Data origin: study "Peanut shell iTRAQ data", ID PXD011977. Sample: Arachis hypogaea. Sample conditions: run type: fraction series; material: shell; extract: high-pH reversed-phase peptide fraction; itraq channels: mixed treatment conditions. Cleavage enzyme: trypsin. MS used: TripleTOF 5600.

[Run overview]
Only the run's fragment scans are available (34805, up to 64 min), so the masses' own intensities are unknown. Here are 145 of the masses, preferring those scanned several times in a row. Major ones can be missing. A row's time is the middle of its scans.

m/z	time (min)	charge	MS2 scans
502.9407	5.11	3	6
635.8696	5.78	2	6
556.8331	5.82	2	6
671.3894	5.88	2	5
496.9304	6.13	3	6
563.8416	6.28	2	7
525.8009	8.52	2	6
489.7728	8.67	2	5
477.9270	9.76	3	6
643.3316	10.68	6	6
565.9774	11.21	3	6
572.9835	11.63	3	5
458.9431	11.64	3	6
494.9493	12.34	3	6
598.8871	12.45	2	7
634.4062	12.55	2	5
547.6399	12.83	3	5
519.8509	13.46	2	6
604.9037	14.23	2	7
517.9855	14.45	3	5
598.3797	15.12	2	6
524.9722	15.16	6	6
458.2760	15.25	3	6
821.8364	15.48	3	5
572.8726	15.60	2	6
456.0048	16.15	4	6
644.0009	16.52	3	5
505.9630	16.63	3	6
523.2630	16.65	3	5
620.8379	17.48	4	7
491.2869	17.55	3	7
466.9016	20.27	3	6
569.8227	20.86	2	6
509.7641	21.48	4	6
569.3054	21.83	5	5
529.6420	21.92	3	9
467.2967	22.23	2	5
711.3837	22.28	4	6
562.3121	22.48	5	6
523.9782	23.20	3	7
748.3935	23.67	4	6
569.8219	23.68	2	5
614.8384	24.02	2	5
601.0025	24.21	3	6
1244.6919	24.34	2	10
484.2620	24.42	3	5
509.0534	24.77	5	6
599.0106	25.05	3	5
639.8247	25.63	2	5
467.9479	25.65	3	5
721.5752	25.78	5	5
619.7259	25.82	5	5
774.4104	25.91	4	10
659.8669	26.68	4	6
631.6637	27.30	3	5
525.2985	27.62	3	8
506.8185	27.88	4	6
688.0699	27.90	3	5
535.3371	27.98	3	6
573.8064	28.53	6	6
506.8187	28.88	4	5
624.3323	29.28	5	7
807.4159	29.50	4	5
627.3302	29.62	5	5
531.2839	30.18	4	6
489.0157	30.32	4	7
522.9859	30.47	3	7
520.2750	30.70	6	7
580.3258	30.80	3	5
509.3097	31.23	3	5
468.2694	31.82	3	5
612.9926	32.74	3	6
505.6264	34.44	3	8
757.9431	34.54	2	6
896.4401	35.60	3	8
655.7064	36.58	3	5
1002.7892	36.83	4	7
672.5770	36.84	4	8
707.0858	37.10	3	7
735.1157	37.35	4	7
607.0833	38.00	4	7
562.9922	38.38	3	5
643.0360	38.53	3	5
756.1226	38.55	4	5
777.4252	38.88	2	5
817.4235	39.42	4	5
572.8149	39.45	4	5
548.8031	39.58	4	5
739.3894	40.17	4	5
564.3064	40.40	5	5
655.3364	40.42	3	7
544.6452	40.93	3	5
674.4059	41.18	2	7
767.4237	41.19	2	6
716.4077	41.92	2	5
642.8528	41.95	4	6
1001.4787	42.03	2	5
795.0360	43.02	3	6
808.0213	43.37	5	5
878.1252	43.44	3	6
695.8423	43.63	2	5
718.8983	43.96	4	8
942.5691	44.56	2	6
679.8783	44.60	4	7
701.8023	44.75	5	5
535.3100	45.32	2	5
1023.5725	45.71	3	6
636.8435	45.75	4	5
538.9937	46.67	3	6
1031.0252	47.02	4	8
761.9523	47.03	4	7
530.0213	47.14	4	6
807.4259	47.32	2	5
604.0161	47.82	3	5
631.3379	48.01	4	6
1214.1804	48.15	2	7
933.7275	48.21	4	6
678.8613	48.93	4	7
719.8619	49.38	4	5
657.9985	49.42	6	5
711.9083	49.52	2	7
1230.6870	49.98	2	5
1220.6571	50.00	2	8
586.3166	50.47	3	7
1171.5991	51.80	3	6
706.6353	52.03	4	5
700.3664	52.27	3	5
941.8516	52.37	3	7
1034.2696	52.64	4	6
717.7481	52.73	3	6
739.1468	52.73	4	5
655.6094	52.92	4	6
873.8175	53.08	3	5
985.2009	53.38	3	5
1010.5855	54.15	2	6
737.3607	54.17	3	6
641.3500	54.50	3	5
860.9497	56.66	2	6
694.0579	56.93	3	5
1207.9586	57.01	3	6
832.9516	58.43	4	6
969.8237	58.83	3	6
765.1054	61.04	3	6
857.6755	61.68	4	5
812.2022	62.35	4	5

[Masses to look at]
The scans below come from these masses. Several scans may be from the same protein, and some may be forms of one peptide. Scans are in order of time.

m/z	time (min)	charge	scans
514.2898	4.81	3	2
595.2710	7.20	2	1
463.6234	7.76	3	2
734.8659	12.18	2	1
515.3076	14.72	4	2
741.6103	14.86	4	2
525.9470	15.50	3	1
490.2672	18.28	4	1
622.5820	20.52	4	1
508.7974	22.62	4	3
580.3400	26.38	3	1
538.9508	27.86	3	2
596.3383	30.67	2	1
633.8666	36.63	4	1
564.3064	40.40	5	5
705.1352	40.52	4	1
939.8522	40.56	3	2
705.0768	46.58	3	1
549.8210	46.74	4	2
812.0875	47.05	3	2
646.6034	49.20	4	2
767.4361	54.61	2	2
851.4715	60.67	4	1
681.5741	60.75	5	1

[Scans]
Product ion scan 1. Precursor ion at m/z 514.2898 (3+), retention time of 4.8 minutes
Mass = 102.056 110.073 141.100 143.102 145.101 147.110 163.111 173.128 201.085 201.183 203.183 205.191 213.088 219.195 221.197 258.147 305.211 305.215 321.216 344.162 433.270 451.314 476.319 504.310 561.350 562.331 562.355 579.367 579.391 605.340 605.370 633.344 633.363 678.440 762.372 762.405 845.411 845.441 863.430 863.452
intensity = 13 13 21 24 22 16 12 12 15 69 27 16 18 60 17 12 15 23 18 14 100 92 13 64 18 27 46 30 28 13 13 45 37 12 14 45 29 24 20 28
Possible peptides:
1. [iTRAQ8plex]-QAEETVQK[iTRAQ8plex]	95%
From: Pyrophosphate--fructose 6-phosphate 1-phosphotransferase subunit beta (PFP-BETA, A0A445EL27)
What each peak is: imm. E = 102.056, int AE = 201.085, intact tag = 305.211, b(1) = 433.270, y(1) = 451.314, a(2) = 476.319, b(2) = 504.310, y(2)-NH3 = 562.355, y(2) = 579.367, b(3) = 633.344, y(3) = 678.440, b(4) = 762.405, b(5)-H2O = 845.441, b(5) = 863.452

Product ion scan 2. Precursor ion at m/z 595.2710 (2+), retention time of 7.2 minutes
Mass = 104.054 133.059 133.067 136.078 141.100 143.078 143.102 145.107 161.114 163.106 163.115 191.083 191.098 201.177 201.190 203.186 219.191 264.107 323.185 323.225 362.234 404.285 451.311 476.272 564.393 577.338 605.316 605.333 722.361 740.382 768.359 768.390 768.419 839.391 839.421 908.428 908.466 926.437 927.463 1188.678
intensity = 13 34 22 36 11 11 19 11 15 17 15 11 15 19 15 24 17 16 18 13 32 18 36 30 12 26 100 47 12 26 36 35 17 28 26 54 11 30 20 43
Possible peptides:
1. [iTRAQ8plex]-GNEYASMN	99%
From: Formate dehydrogenase, mitochondrial (Ahy_A05g022553, A0A444Z225)
What each peak is: imm. M = 104.054, y(1) = 133.059, imm. Y = 136.078, b(1) = 362.234, b(2) = 476.272, b(3) = 605.316, a(4) = 740.382, b(4) = 768.390, b(5) = 839.421, b(6)-H2O = 908.428, b(6) = 926.437

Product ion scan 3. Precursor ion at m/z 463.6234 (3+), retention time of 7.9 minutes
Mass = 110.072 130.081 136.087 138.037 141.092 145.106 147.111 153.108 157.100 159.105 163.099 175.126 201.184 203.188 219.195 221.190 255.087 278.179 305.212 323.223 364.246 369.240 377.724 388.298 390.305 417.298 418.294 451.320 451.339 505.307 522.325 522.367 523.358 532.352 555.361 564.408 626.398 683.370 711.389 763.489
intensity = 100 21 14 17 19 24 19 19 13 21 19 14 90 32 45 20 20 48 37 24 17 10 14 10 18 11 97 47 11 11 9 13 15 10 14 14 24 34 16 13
Possible peptides:
1. [iTRAQ8plex]-IHAAGIAK[iTRAQ8plex]	95%
From: MHD domain-containing protein (Ahy_B06g079866, A0A444YGE5)
What each peak is: imm. H = 110.072, b(2)++ = 278.179, intact tag = 305.212, b(5)++ = 377.724, a(1) = 390.305, b(1) = 418.294, y(1) = 451.320, b(2) = 555.361, b(3) = 626.398, y(5) = 763.489

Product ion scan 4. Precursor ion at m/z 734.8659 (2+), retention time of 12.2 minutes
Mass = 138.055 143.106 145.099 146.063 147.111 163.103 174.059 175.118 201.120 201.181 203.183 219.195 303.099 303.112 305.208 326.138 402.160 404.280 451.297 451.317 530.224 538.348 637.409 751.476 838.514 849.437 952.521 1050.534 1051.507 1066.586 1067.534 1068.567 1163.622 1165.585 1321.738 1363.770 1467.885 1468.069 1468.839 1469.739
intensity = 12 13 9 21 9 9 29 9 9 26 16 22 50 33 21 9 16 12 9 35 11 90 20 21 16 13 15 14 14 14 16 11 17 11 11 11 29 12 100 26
Possible peptides:
1. [Acetyl]-MEVDNSNVSK[iTRAQ8plex]	99%
From: Serine/threonine-protein phosphatase 5 (Ahy_B07g088588, A0A444YEY2)
What each peak is: a(1) = 146.063, b(1) = 174.059, b(2) = 303.099, y(1) = 451.317, y(2) = 538.348, y(3) = 637.409, y(4) = 751.476, y(6) = 952.521, y(7)-NH3 = 1050.534

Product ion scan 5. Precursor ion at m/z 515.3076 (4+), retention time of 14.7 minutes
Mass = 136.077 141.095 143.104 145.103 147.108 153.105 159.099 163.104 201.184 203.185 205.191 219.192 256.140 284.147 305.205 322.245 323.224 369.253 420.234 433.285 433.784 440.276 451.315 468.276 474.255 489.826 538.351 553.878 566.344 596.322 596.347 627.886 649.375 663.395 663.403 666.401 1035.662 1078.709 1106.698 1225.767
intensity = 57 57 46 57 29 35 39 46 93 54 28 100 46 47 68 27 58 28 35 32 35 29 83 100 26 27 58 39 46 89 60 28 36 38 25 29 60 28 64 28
Possible peptides:
1. [iTRAQ8plex]-K[iTRAQ8plex]QIGAFAAPDK[iTRAQ8plex]	99%
From: acetate--CoA ligase (Ahy_B06g084373, A0A444YRQ3)
What each peak is: b(1)++ = 369.253, b(2)++ = 433.285, b(2)++ isotope = 433.784, y(1) = 451.315, b(3)++ = 489.826, y(2) = 566.344, y(3) = 663.395, b(4) = 1035.662, a(5) = 1078.709, b(5) = 1106.698

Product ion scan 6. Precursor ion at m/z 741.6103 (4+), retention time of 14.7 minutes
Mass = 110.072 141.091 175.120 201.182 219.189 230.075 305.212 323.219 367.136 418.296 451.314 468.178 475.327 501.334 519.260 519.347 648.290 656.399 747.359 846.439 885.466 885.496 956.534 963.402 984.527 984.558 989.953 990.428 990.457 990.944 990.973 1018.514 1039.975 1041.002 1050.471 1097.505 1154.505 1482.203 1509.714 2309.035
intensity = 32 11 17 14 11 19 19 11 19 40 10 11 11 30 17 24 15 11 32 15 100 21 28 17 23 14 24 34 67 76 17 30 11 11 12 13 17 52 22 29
Possible peptides:
1. [iTRAQ8plex]-LTHNDVPEEDRYGN[Deamidated]ATVVENTER	75%
2. [iTRAQ8plex]-LTHNDVPEEDRYGNATVVENTER at M+1	20%
From: Activator of Hsp90 ATPase AHSA1-like N-terminal domain-containing protein (Ahy_B06g080137, A0A444YH54)
What each peak is (best match): imm. H = 110.072, y(1) = 175.120, int ND = 230.075, intact tag = 305.212, int HND = 367.136, b(1) = 418.296, b(2)-H2O = 501.334, y(4) = 519.260, b(2) = 519.347, y(5) = 648.290, b(3) = 656.399, y(6) = 747.359, y(7) = 846.439, b(5) = 885.466, b(6) = 984.527, y(17)++ = 990.457, y(9) = 1018.514, y(18)++ = 1039.975, y(19)++ = 1097.505, y(20)++ = 1154.505, parent++ = 1482.203, y(13) = 1509.714

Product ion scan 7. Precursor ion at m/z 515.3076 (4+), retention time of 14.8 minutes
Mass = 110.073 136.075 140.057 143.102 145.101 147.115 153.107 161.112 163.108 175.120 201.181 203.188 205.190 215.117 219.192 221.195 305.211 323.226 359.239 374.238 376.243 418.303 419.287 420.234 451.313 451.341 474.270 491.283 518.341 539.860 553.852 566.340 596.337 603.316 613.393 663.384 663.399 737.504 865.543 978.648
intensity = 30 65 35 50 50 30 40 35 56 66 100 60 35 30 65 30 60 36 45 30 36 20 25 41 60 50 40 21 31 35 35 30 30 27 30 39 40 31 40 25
The same precursor as scan 5 and at about the same time. The peaks in common include scan 5's y(1), y(2) and y(3).
Possible peptides:
1. [iTRAQ8plex]-K[iTRAQ8plex]QIGAFAAPDK[iTRAQ8plex]	99%
From: acetate--CoA ligase (Ahy_B06g084373, A0A444YRQ3)
What each peak is: intact tag = 305.211, y(1) = 451.313, b(4)++ = 518.341, b(5)++ = 553.852, y(2) = 566.340, y(3) = 663.399, b(1) = 737.504, b(3) = 978.648

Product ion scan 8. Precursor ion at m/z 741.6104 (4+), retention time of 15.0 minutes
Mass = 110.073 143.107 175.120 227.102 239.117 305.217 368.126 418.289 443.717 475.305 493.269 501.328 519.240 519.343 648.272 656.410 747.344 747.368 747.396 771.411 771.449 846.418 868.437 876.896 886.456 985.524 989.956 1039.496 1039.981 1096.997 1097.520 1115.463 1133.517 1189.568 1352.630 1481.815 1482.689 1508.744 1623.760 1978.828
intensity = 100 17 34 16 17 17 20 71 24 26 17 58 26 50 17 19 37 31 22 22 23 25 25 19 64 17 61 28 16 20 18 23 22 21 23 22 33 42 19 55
Possible peptides:
1. [iTRAQ8plex]-LTHN[Deamidated]DVPEEDRYGNATVVENTER	95%
From: Activator of Hsp90 ATPase AHSA1-like N-terminal domain-containing protein (Ahy_B06g080137, A0A444YH54)
What each peak is: imm. H = 110.073, y(1) = 175.120, int PE = 227.102, b(1) = 418.289, b(6)++ = 493.269, b(2)-H2O = 501.328, b(2) = 519.343, b(3) = 656.410, y(6) = 747.368, y(7) = 846.418, b(5)-H2O = 868.437, y(15)++ = 876.896, b(5) = 886.456, b(6) = 985.524, y(17)++ = 989.956, y(18)++ = 1039.496, y(19)++ = 1096.997, y(11) = 1189.568, y(12) = 1352.630, y(13) = 1508.744, y(14) = 1623.760

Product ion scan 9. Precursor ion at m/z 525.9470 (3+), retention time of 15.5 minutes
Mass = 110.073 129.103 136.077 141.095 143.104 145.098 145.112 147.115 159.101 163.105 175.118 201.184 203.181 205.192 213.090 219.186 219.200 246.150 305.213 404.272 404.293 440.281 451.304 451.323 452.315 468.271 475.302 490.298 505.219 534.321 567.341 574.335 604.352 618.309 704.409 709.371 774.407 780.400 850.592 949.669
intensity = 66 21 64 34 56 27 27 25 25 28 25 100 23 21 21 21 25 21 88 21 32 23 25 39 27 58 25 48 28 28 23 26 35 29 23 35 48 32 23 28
Possible peptides:
1. [iTRAQ8plex]-YVTQANSYVAR	99%
From: MHD domain-containing protein (Ahy_B06g079866, A0A444YGE5)
What each peak is: imm. Y = 136.077, y(1) = 175.118, y(2) = 246.150, intact tag = 305.213, a(1) = 440.281, b(1) = 468.271, b(2) = 567.341, y(6) = 709.371, y(7) = 780.400

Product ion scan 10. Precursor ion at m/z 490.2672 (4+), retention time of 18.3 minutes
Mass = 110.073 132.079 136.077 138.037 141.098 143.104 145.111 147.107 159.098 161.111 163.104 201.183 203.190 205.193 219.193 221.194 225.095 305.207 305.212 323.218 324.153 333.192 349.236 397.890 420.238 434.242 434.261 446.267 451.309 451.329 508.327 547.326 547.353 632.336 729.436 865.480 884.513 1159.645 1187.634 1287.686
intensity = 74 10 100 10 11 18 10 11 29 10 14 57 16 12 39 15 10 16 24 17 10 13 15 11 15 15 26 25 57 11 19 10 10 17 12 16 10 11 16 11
Possible peptides:
1. [iTRAQ8plex]-DK[iTRAQ8plex]DGYHWLTGR at M+2	45%
From: acetate--CoA ligase (Ahy_B06g084373, A0A444YRQ3), if the peptide is right
What each peak is: imm. H = 110.073, imm. Y = 136.077, intact tag = 305.212, y(3) = 333.192, b(1) = 420.238, y(4) = 446.267, b(5) = 1187.634

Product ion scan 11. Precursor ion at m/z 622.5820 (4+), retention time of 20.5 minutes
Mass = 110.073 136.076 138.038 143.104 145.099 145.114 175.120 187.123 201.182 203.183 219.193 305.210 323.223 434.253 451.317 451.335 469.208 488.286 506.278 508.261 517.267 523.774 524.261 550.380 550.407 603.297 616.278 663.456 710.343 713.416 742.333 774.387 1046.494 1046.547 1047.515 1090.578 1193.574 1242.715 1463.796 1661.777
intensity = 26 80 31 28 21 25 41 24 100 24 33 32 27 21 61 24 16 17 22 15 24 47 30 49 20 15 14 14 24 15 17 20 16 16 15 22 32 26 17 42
Possible peptides:
1. [iTRAQ8plex]-HFRGEDFPEQNYIVK[iTRAQ8plex]	90%
From: Formate dehydrogenase, mitochondrial (Ahy_A05g022553, A0A444Z225)
What each peak is: imm. H = 110.073, imm. Y = 136.076, intact tag = 305.210, y(1) = 451.317, b(6)++ = 523.774, y(2) = 550.380, b(9)++ = 710.343, b(10)++ = 774.387, b(6) = 1046.547, b(11) = 1661.777

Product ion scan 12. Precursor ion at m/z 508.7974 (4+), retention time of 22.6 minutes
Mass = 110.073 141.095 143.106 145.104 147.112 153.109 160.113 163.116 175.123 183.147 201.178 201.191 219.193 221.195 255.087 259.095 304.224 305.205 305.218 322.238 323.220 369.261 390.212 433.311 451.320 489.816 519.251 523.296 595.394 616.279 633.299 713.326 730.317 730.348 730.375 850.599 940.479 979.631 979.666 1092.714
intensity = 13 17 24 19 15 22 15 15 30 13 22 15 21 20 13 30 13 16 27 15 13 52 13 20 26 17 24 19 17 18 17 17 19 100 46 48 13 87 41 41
Possible peptides:
1. [iTRAQ8plex]-K[iTRAQ8plex]IEIPLPNEQSR	99%
From: a variant or close relative of MHD domain-containing protein (Ahy_B06g079866, A0A444YGE5)
What each peak is: b(1)++ = 369.261, y(3) = 390.212, y(4) = 519.251, b(5)++ = 595.394, y(5)-NH3 = 616.279, y(5) = 633.299, y(6)-NH3 = 713.326, y(6) = 730.348, b(2) = 850.599, y(8) = 940.479, b(3) = 979.631, b(4) = 1092.714

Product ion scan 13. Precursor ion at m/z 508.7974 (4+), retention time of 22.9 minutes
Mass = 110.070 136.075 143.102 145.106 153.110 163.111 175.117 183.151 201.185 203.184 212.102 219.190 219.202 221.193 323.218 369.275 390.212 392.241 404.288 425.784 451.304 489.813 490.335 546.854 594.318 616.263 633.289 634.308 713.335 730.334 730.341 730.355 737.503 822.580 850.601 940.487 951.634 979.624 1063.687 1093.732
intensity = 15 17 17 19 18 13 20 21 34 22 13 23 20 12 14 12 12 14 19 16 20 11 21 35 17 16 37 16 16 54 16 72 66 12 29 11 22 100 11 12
Same precursor as scan 12 and at about the same time. The peaks in common include that scan's b(2), b(3), y(3), y(5), y(6) and y(8).
Possible peptides:
1. [iTRAQ8plex]-K[iTRAQ8plex]IEIPLPNEQSR	99%
From: a variant or close relative of MHD domain-containing protein (Ahy_B06g079866, A0A444YGE5)
What each peak is: y(1) = 175.117, y(3) = 390.212, b(4)++ = 546.854, y(5)-NH3 = 616.263, y(5) = 633.289, y(6)-NH3 = 713.335, y(6) = 730.341, b(1) = 737.503, a(2) = 822.580, b(2) = 850.601, y(8) = 940.487, a(3) = 951.634, b(3) = 979.624

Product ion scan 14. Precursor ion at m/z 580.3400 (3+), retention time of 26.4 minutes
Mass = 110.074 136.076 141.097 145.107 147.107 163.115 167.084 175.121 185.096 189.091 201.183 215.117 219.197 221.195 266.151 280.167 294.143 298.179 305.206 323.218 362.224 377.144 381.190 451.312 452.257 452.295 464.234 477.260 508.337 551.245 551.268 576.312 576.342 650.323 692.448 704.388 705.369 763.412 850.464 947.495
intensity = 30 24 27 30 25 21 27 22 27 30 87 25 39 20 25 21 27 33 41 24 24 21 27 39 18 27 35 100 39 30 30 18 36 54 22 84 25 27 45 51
Possible peptides:
1. [iTRAQ8plex]-GDVQPFVAIGK[iTRAQ8plex]	75%
From: sterol 3beta-glucosyltransferase (Ahy_A02g007436, A0A445ECG6), if the peptide is right
What each peak is: y(1) = 451.312, b(2) = 477.260, y(2) = 508.337, y(4) = 692.448, b(4) = 704.388

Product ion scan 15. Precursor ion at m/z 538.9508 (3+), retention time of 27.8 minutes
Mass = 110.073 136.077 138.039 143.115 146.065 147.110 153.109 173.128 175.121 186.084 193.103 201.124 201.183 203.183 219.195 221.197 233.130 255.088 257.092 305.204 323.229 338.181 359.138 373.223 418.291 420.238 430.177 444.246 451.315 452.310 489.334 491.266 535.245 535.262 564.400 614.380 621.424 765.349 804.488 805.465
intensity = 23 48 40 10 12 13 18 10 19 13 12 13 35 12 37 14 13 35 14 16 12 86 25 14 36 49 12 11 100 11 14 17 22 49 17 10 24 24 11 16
Possible peptides:
1. [Acetyl]-MQGASSGIGYGLK[iTRAQ8plex]	90%
From: EIPR1-like beta-propeller domain-containing protein (Ahy_A01g002730, A0A445ERI0)
What each peak is: imm. Y = 136.077, a(1) = 146.065, b(3) = 359.138, b(4) = 430.177, y(1) = 451.315, y(2) = 564.400, y(3) = 621.424

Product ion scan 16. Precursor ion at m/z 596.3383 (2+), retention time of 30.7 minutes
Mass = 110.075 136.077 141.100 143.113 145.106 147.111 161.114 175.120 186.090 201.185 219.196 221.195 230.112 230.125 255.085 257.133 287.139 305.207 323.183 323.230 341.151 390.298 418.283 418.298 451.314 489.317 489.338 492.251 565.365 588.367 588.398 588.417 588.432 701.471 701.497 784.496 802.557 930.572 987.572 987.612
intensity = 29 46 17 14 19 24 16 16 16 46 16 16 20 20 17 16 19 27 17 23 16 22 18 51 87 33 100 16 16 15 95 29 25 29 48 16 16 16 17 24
Possible peptides:
1. [iTRAQ8plex]-IAVITQGAD	95%
From: Adenosine kinase (Ahy_A02g005504, A0A445E7D6)
What each peak is: a(1) = 390.298, b(1) = 418.298, b(2) = 489.338, b(3) = 588.398, b(4) = 701.497, b(7) = 987.612

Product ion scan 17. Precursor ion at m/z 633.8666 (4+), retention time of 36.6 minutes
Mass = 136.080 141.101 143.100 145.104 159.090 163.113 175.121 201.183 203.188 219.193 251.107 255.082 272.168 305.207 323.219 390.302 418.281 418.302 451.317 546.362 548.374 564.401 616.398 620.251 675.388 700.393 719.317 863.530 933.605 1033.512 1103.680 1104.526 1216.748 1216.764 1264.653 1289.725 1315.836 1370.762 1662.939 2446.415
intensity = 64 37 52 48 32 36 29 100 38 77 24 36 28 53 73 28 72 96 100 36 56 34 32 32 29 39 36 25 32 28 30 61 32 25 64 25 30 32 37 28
Possible peptides:
1. [iTRAQ8plex]-LQEENDAIVLAVGATK[iTRAQ8plex]PR	99%
From: glutamate synthase (NADH) (Ahy_A08g038034, A0A445BSF0)
What each peak is: y(1) = 175.121, y(2) = 272.168, a(1) = 390.302, b(1) = 418.302, b(2) = 546.362, b(3) = 675.388, b(6) = 1033.512, y(8) = 1103.680, b(7) = 1104.526, y(9) = 1216.764, y(10) = 1315.836

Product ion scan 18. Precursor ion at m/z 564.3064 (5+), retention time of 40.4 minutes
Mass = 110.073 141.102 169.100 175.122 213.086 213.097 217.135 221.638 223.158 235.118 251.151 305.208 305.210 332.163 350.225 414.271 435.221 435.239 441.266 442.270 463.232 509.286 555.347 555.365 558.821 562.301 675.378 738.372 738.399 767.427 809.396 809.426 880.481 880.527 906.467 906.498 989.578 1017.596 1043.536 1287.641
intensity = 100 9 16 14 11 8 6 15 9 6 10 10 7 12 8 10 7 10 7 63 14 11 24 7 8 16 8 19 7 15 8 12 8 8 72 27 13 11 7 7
Possible peptides:
1. [iTRAQ8plex]-HIPDLHVLISTPFHPAYVTAER	99%
From: Formate dehydrogenase, mitochondrial (Ahy_A05g022553, A0A444Z225)
What each peak is: imm. H = 110.073, y(1) = 175.122, int PD = 213.086, b(1)++ = 221.638, int HP = 235.118, int LH = 251.151, intact tag = 305.210, a(1) = 414.271, int AYVT = 435.221, b(1) = 442.270, b(6)++ = 509.286, b(2) = 555.347, b(7)++ = 558.821, int PDLHVL = 675.378, y(6) = 738.372, b(4) = 767.427, y(7) = 809.426, b(5) = 880.527, y(8) = 906.467, a(6) = 989.578, b(6) = 1017.596, y(9) = 1043.536, y(11) = 1287.641

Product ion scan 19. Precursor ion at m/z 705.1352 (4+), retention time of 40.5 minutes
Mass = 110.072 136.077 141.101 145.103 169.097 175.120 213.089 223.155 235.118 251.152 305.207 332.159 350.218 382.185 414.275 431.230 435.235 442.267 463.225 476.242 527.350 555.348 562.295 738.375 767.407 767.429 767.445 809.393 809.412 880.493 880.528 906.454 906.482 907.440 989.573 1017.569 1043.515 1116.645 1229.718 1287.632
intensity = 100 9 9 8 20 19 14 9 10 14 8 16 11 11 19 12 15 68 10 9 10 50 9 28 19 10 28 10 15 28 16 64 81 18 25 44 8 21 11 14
The same neutral mass as scan 18, in a different charge state and at about the same time. Shared peaks include scan 18's b(4), b(5), y(1), y(6), y(7), y(8), y(9) and y(11).
Possible peptides:
1. [iTRAQ8plex]-HIPDLHVLISTPFHPAYVTAER	99%
From: Formate dehydrogenase, mitochondrial (Ahy_A05g022553, A0A444Z225)
What each peak is: imm. H = 110.072, imm. Y = 136.077, int PA-CO = 141.101, int PA = 169.097, y(1) = 175.120, int HP = 235.118, int PAY = 332.159, int LHV = 350.218, int PFH = 382.185, a(1) = 414.275, b(1) = 442.267, int PDLH = 463.225, y(4) = 476.242, a(2) = 527.350, b(2) = 555.348, int PDLHV = 562.295, y(6) = 738.375, b(4) = 767.429, y(7) = 809.412, b(5) = 880.528, y(8) = 906.482, a(6) = 989.573, b(6) = 1017.569, y(9) = 1043.515, b(7) = 1116.645, b(8) = 1229.718, y(11) = 1287.632

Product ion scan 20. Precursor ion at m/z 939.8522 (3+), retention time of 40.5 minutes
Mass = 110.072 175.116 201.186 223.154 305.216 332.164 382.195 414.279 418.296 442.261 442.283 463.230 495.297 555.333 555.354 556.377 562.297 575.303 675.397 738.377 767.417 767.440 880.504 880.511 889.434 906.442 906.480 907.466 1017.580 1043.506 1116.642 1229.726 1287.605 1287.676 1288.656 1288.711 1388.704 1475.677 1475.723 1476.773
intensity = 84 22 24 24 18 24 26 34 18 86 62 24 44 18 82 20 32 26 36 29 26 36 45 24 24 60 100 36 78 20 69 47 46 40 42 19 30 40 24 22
Same neutral mass as scan 19, in a different charge state and at about the same time. The peaks in common include that scan's b(4), b(5), b(6), b(7), b(8), y(1), y(6) and y(8).
Possible peptides:
1. [iTRAQ8plex]-HIPDLHVLISTPFHPAYVTAER	98%
From: Formate dehydrogenase, mitochondrial (Ahy_A05g022553, A0A444Z225)
What each peak is: imm. H = 110.072, y(1) = 175.116, a(1) = 414.279, int PDLH = 463.230, b(2) = 555.354, int PDLHV = 562.297, y(6) = 738.377, b(4) = 767.440, b(5) = 880.511, y(8)-NH3 = 889.434, y(8) = 906.480, b(6) = 1017.580, b(7) = 1116.642, b(8) = 1229.726, y(12) = 1388.704, y(13) = 1475.723

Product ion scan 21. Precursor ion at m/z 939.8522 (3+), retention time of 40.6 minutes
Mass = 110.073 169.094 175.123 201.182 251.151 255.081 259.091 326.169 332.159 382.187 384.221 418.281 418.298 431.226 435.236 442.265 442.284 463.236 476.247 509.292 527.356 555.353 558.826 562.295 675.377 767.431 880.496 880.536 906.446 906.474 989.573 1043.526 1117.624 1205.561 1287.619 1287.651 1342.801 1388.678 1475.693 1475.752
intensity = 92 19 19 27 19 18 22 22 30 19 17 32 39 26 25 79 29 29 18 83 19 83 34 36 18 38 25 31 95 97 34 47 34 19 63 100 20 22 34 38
Same precursor as scan 20 and at about the same time. Recurring here: scan 20's b(2), b(4), y(8), y(12) and y(13).
Possible peptides:
1. [iTRAQ8plex]-HIPDLHVLISTPFHPAYVTAER	99%
From: Formate dehydrogenase, mitochondrial (Ahy_A05g022553, A0A444Z225)
What each peak is: imm. H = 110.073, int LH = 251.151, int IPD = 326.169, int PAY = 332.159, int PFH = 382.187, b(4)++ = 384.221, int PAYV = 431.226, b(1) = 442.265, y(4) = 476.247, b(6)++ = 509.292, a(2) = 527.356, b(2) = 555.353, b(7)++ = 558.826, int PDLHV = 562.295, b(4) = 767.431, b(5) = 880.536, y(8) = 906.474, y(9) = 1043.526, y(11) = 1287.651, b(9) = 1342.801, y(12) = 1388.678, y(13) = 1475.752

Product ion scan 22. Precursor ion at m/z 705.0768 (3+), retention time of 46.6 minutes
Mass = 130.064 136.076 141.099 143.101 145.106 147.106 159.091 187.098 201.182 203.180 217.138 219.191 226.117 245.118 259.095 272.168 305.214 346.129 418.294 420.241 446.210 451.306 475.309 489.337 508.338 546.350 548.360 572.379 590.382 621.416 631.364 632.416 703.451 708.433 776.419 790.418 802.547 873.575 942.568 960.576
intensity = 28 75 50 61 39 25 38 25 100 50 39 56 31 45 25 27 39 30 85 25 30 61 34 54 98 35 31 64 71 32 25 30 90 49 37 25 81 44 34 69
Possible peptides:
1. [iTRAQ8plex]-IATLVASPFNSSLGK[iTRAQ8plex]	99%
From: fructose-bisphosphatase (Ahy_B03g063337, A0A444ZWW0)
What each peak is: intact tag = 305.214, b(1) = 418.294, b(2) = 489.337, y(2) = 508.338, b(3)-H2O = 572.379, b(3) = 590.382, y(3) = 621.416, b(5) = 802.547, b(6) = 873.575

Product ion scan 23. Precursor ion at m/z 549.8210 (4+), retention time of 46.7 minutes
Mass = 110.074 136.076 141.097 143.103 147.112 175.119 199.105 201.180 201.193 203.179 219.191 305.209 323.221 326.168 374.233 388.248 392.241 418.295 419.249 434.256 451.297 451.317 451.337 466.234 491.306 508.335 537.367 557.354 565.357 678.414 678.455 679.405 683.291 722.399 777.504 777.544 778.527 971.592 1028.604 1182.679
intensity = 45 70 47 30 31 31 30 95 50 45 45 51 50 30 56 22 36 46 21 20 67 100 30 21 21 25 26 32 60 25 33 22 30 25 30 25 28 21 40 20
Possible peptides:
1. [iTRAQ8plex]-IFIVHGGLFSVDGVK[iTRAQ8plex]	70%
From: Serine/threonine-protein phosphatase 5 (Ahy_B07g088588, A0A444YEY2), if the peptide is right
What each peak is: imm. H = 110.074, intact tag = 305.209, b(1) = 418.295, y(1) = 451.317, a(2) = 537.367, b(2) = 565.357, b(3) = 678.455, b(10)-H2O++ = 679.405, b(4) = 777.504, b(6) = 971.592, b(7) = 1028.604

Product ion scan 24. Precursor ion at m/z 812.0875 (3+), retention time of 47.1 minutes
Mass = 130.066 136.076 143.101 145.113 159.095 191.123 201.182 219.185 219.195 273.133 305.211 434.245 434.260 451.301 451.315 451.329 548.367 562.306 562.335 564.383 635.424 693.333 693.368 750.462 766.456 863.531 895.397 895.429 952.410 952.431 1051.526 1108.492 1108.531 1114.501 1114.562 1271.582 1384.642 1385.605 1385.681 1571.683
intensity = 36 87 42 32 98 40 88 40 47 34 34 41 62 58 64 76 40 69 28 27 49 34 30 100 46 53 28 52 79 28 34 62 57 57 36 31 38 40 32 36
Possible peptides:
1. [iTRAQ8plex]-EQMSDGVGYNWIDALK[iTRAQ8plex]	99%
From: Asparagine synthetase [glutamine-hydrolyzing] (Ahy_B01g051735, A0A445AMV9)
What each peak is: imm. Y = 136.076, intact tag = 305.211, b(1) = 434.260, y(1) = 451.315, b(2) = 562.306, y(3) = 635.424, b(3) = 693.368, y(4) = 750.462, y(5) = 863.531, b(5) = 895.397, b(6) = 952.431, b(8) = 1108.531, b(9) = 1271.582, b(10) = 1385.605, b(11) = 1571.683

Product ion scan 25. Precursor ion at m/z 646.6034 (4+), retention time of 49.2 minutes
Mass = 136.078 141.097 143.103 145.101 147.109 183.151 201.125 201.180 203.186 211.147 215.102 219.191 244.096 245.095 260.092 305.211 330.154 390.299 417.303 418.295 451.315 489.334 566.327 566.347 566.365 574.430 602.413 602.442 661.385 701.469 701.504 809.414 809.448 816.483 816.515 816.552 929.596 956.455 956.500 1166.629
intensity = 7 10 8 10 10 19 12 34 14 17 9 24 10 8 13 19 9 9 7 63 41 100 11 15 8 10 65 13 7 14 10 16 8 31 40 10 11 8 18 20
Possible peptides:
1. [iTRAQ8plex]-LAIVDLTSGDQPLFNEDK[iTRAQ8plex]	99%
From: Asparagine synthetase [glutamine-hydrolyzing] (Ahy_B01g051735, A0A445AMV9)
What each peak is: int VD = 215.102, intact tag = 305.211, a(1) = 390.299, b(1) = 418.295, y(1) = 451.315, b(2) = 489.334, y(2) = 566.347, a(3) = 574.430, b(3) = 602.413, b(5) = 816.515, b(6) = 929.596, y(5) = 956.500, y(7) = 1166.629

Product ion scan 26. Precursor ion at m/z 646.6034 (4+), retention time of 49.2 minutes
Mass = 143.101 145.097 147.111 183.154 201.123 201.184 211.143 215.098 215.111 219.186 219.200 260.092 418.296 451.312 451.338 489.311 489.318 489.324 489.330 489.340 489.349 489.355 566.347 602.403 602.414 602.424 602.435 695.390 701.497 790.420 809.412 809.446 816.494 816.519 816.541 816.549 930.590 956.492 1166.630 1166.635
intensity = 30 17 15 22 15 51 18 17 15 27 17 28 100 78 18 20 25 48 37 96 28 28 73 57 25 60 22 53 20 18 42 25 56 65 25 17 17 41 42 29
The same precursor as scan 25 and at about the same time. Shared peaks include that scan's b(1), b(2), b(3), b(5), y(1), y(2), y(5) and y(7).
Possible peptides:
1. [iTRAQ8plex]-LAIVDLTSGDQPLFNEDK[iTRAQ8plex]	99%
From: Asparagine synthetase [glutamine-hydrolyzing] (Ahy_B01g051735, A0A445AMV9)
What each peak is: b(1) = 418.296, y(1) = 451.312, b(2) = 489.330, y(2) = 566.347, b(3) = 602.414, y(3) = 695.390, b(4) = 701.497, y(4) = 809.446, b(5) = 816.519, y(5) = 956.492, y(7) = 1166.635

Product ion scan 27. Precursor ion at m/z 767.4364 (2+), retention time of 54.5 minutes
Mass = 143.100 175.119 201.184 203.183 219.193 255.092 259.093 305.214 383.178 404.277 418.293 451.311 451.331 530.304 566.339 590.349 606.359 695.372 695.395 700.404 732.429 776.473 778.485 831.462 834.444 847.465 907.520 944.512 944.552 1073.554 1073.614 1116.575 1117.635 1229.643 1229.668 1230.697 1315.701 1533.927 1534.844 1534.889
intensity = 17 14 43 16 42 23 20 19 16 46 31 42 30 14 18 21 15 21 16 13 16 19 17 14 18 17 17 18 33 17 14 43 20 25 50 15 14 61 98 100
Possible peptides:
1. [iTRAQ8plex]-LGDIMGILNQR	99%
From: 50S ribosomal protein (Ahy_B01g051498, A0A445ALY3)
What each peak is: y(1) = 175.119, intact tag = 305.214, b(1) = 418.293, y(4) = 530.304, b(3) = 590.349, y(6) = 700.404, y(7) = 831.462, y(8) = 944.552, y(10) = 1116.575

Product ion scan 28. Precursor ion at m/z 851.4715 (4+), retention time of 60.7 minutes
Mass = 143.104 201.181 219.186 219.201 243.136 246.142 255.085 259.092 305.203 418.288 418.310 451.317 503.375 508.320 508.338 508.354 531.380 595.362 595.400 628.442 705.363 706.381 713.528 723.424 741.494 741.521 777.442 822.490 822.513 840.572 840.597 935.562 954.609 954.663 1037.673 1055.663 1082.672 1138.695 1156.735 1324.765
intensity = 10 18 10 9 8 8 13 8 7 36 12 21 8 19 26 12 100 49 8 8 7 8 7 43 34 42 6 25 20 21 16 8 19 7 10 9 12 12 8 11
Possible peptides:
1. [iTRAQ8plex]-LLPIVNTTSSDSGAFDGVLEFLVQSGK[iTRAQ8plex]	99%
From: glutamate synthase (NADH) (Ahy_A08g038034, A0A445BSF0)
What each peak is: b(1) = 418.288, y(1) = 451.317, y(2) = 508.338, b(2) = 531.380, y(3) = 595.362, b(3) = 628.442, y(4) = 723.424, b(4) = 741.521, y(5) = 822.490, b(5) = 840.597, b(7)-H2O = 1037.673, b(7) = 1055.663, y(7) = 1082.672, b(8)-H2O = 1138.695, b(8) = 1156.735, y(9) = 1324.765

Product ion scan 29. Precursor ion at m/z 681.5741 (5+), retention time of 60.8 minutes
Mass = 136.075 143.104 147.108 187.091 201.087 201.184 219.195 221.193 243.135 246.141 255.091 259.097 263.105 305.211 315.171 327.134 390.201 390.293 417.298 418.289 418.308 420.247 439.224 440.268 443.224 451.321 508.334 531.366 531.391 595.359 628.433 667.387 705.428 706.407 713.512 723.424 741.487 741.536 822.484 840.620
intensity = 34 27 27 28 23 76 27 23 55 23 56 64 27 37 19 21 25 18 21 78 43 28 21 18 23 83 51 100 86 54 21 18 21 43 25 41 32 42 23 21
Possible peptides:
1. [iTRAQ8plex]-LLPIVNTTSSDSGAFDGVLEFLVQSGK[iTRAQ8plex] at M+1	65%
2. [iTRAQ8plex]-LLPIVN[Deamidated]TTSSDSGAFDGVLEFLVQSGK[iTRAQ8plex]	25%
From: glutamate synthase (NADH) (Ahy_A08g038034, A0A445BSF0)
What each peak is (best match): intact tag = 305.211, int LEF = 390.201, a(1) = 390.293, b(1) = 418.289, y(1) = 451.321, y(2) = 508.334, b(2) = 531.391, y(3) = 595.359, b(3) = 628.433, y(4)-H2O = 705.428, y(4)-NH3 = 706.407, y(4) = 723.424, y(5) = 822.484

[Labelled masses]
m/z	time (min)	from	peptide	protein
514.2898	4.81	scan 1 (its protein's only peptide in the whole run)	[iTRAQ8plex]-QAEETVQK[iTRAQ8plex]	PFP-BETA (rests on one peptide)
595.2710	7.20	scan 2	[iTRAQ8plex]-GNEYASMN	Formate dehydrogenase, mitochondrial (A0A444Z225)
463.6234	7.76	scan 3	[iTRAQ8plex]-IHAAGIAK[iTRAQ8plex]	MHD domain-containing protein (A0A444YGE5)
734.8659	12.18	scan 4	[Acetyl]-MEVDNSNVSK[iTRAQ8plex]	Serine/threonine-protein phosphatase 5 (A0A444YEY2)
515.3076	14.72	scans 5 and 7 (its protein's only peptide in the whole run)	[iTRAQ8plex]-K[iTRAQ8plex]QIGAFAAPDK[iTRAQ8plex]	acetate--CoA ligase (A0A444YRQ3) (rests on one peptide)
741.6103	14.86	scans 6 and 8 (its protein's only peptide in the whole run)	[iTRAQ8plex]-LTHN[Deamidated]DVPEEDRYGNATVVENTER	Activator of Hsp90 ATPase AHSA1-like N-terminal domain-containing protein (A0A444YH54) (rests on one peptide)
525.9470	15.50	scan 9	[iTRAQ8plex]-YVTQANSYVAR	MHD domain-containing protein (A0A444YGE5)
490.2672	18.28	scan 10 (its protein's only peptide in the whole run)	[iTRAQ8plex]-DK[iTRAQ8plex]DGYHWLTGR at M+2 (only a guess)	acetate--CoA ligase (A0A444YRQ3), if the peptide is right (rests on one peptide)
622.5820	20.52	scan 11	[iTRAQ8plex]-HFRGEDFPEQNYIVK[iTRAQ8plex]	Formate dehydrogenase, mitochondrial (A0A444Z225)
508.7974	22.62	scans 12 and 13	[iTRAQ8plex]-K[iTRAQ8plex]IEIPLPNEQSR	a variant or close relative of MHD domain-containing protein (A0A444YGE5)
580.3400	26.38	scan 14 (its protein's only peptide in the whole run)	[iTRAQ8plex]-GDVQPFVAIGK[iTRAQ8plex] (uncertain)	sterol 3beta-glucosyltransferase (A0A445ECG6), if the peptide is right (rests on one peptide)
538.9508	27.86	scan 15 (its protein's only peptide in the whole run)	[Acetyl]-MQGASSGIGYGLK[iTRAQ8plex]	EIPR1-like beta-propeller domain-containing protein (A0A445ERI0) (rests on one peptide)
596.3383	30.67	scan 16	[iTRAQ8plex]-IAVITQGAD	Adenosine kinase (A0A445E7D6)
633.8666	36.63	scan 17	[iTRAQ8plex]-LQEENDAIVLAVGATK[iTRAQ8plex]PR	glutamate synthase (NADH) (A0A445BSF0)
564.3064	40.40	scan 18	[iTRAQ8plex]-HIPDLHVLISTPFHPAYVTAER	Formate dehydrogenase, mitochondrial (A0A444Z225)
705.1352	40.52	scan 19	[iTRAQ8plex]-HIPDLHVLISTPFHPAYVTAER	Formate dehydrogenase, mitochondrial (A0A444Z225)
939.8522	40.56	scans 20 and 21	[iTRAQ8plex]-HIPDLHVLISTPFHPAYVTAER	Formate dehydrogenase, mitochondrial (A0A444Z225)
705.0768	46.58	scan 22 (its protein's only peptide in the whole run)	[iTRAQ8plex]-IATLVASPFNSSLGK[iTRAQ8plex]	fructose-bisphosphatase (A0A444ZWW0) (rests on one peptide)
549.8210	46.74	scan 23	[iTRAQ8plex]-IFIVHGGLFSVDGVK[iTRAQ8plex] (uncertain)	Serine/threonine-protein phosphatase 5 (A0A444YEY2), if the peptide is right
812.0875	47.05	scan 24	[iTRAQ8plex]-EQMSDGVGYNWIDALK[iTRAQ8plex]	Asparagine synthetase [glutamine-hydrolyzing] (A0A445AMV9)
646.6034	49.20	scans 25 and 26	[iTRAQ8plex]-LAIVDLTSGDQPLFNEDK[iTRAQ8plex]	Asparagine synthetase [glutamine-hydrolyzing] (A0A445AMV9)
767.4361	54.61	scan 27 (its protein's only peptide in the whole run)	[iTRAQ8plex]-LGDIMGILNQR	50S ribosomal protein (A0A445ALY3) (rests on one peptide)
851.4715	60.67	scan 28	[iTRAQ8plex]-LLPIVNTTSSDSGAFDGVLEFLVQSGK[iTRAQ8plex]	glutamate synthase (NADH) (A0A445BSF0)
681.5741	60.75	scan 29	[iTRAQ8plex]-LLPIVNTTSSDSGAFDGVLEFLVQSGK[iTRAQ8plex] at M+1 (uncertain)	glutamate synthase (NADH) (A0A445BSF0)

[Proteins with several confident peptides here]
- Scans 2, 11, 18, 19, 20 and 21: 3 peptides of Formate dehydrogenase, mitochondrial (Ahy_A05g022553, A0A444Z225). These scans cover residues 44-51, 91-112 and 360-374 of its 383 residues.
- Scans 3, 9, 12 and 13: 3 peptides of MHD domain-containing protein (Ahy_B06g079866, A0A444YGE5) or of its close relatives.
- Scans 17, 28 and 29: 2 peptides of glutamate synthase (NADH) (Ahy_A08g038034, A0A445BSF0). These scans cover residues 446-472 and 1990-2007 of its 2276 residues.
- Scans 24, 25 and 26: 2 peptides of Asparagine synthetase [glutamine-hydrolyzing] (Ahy_B01g051735, A0A445AMV9). These scans cover residues 29-46 and 428-443 of its 564 residues.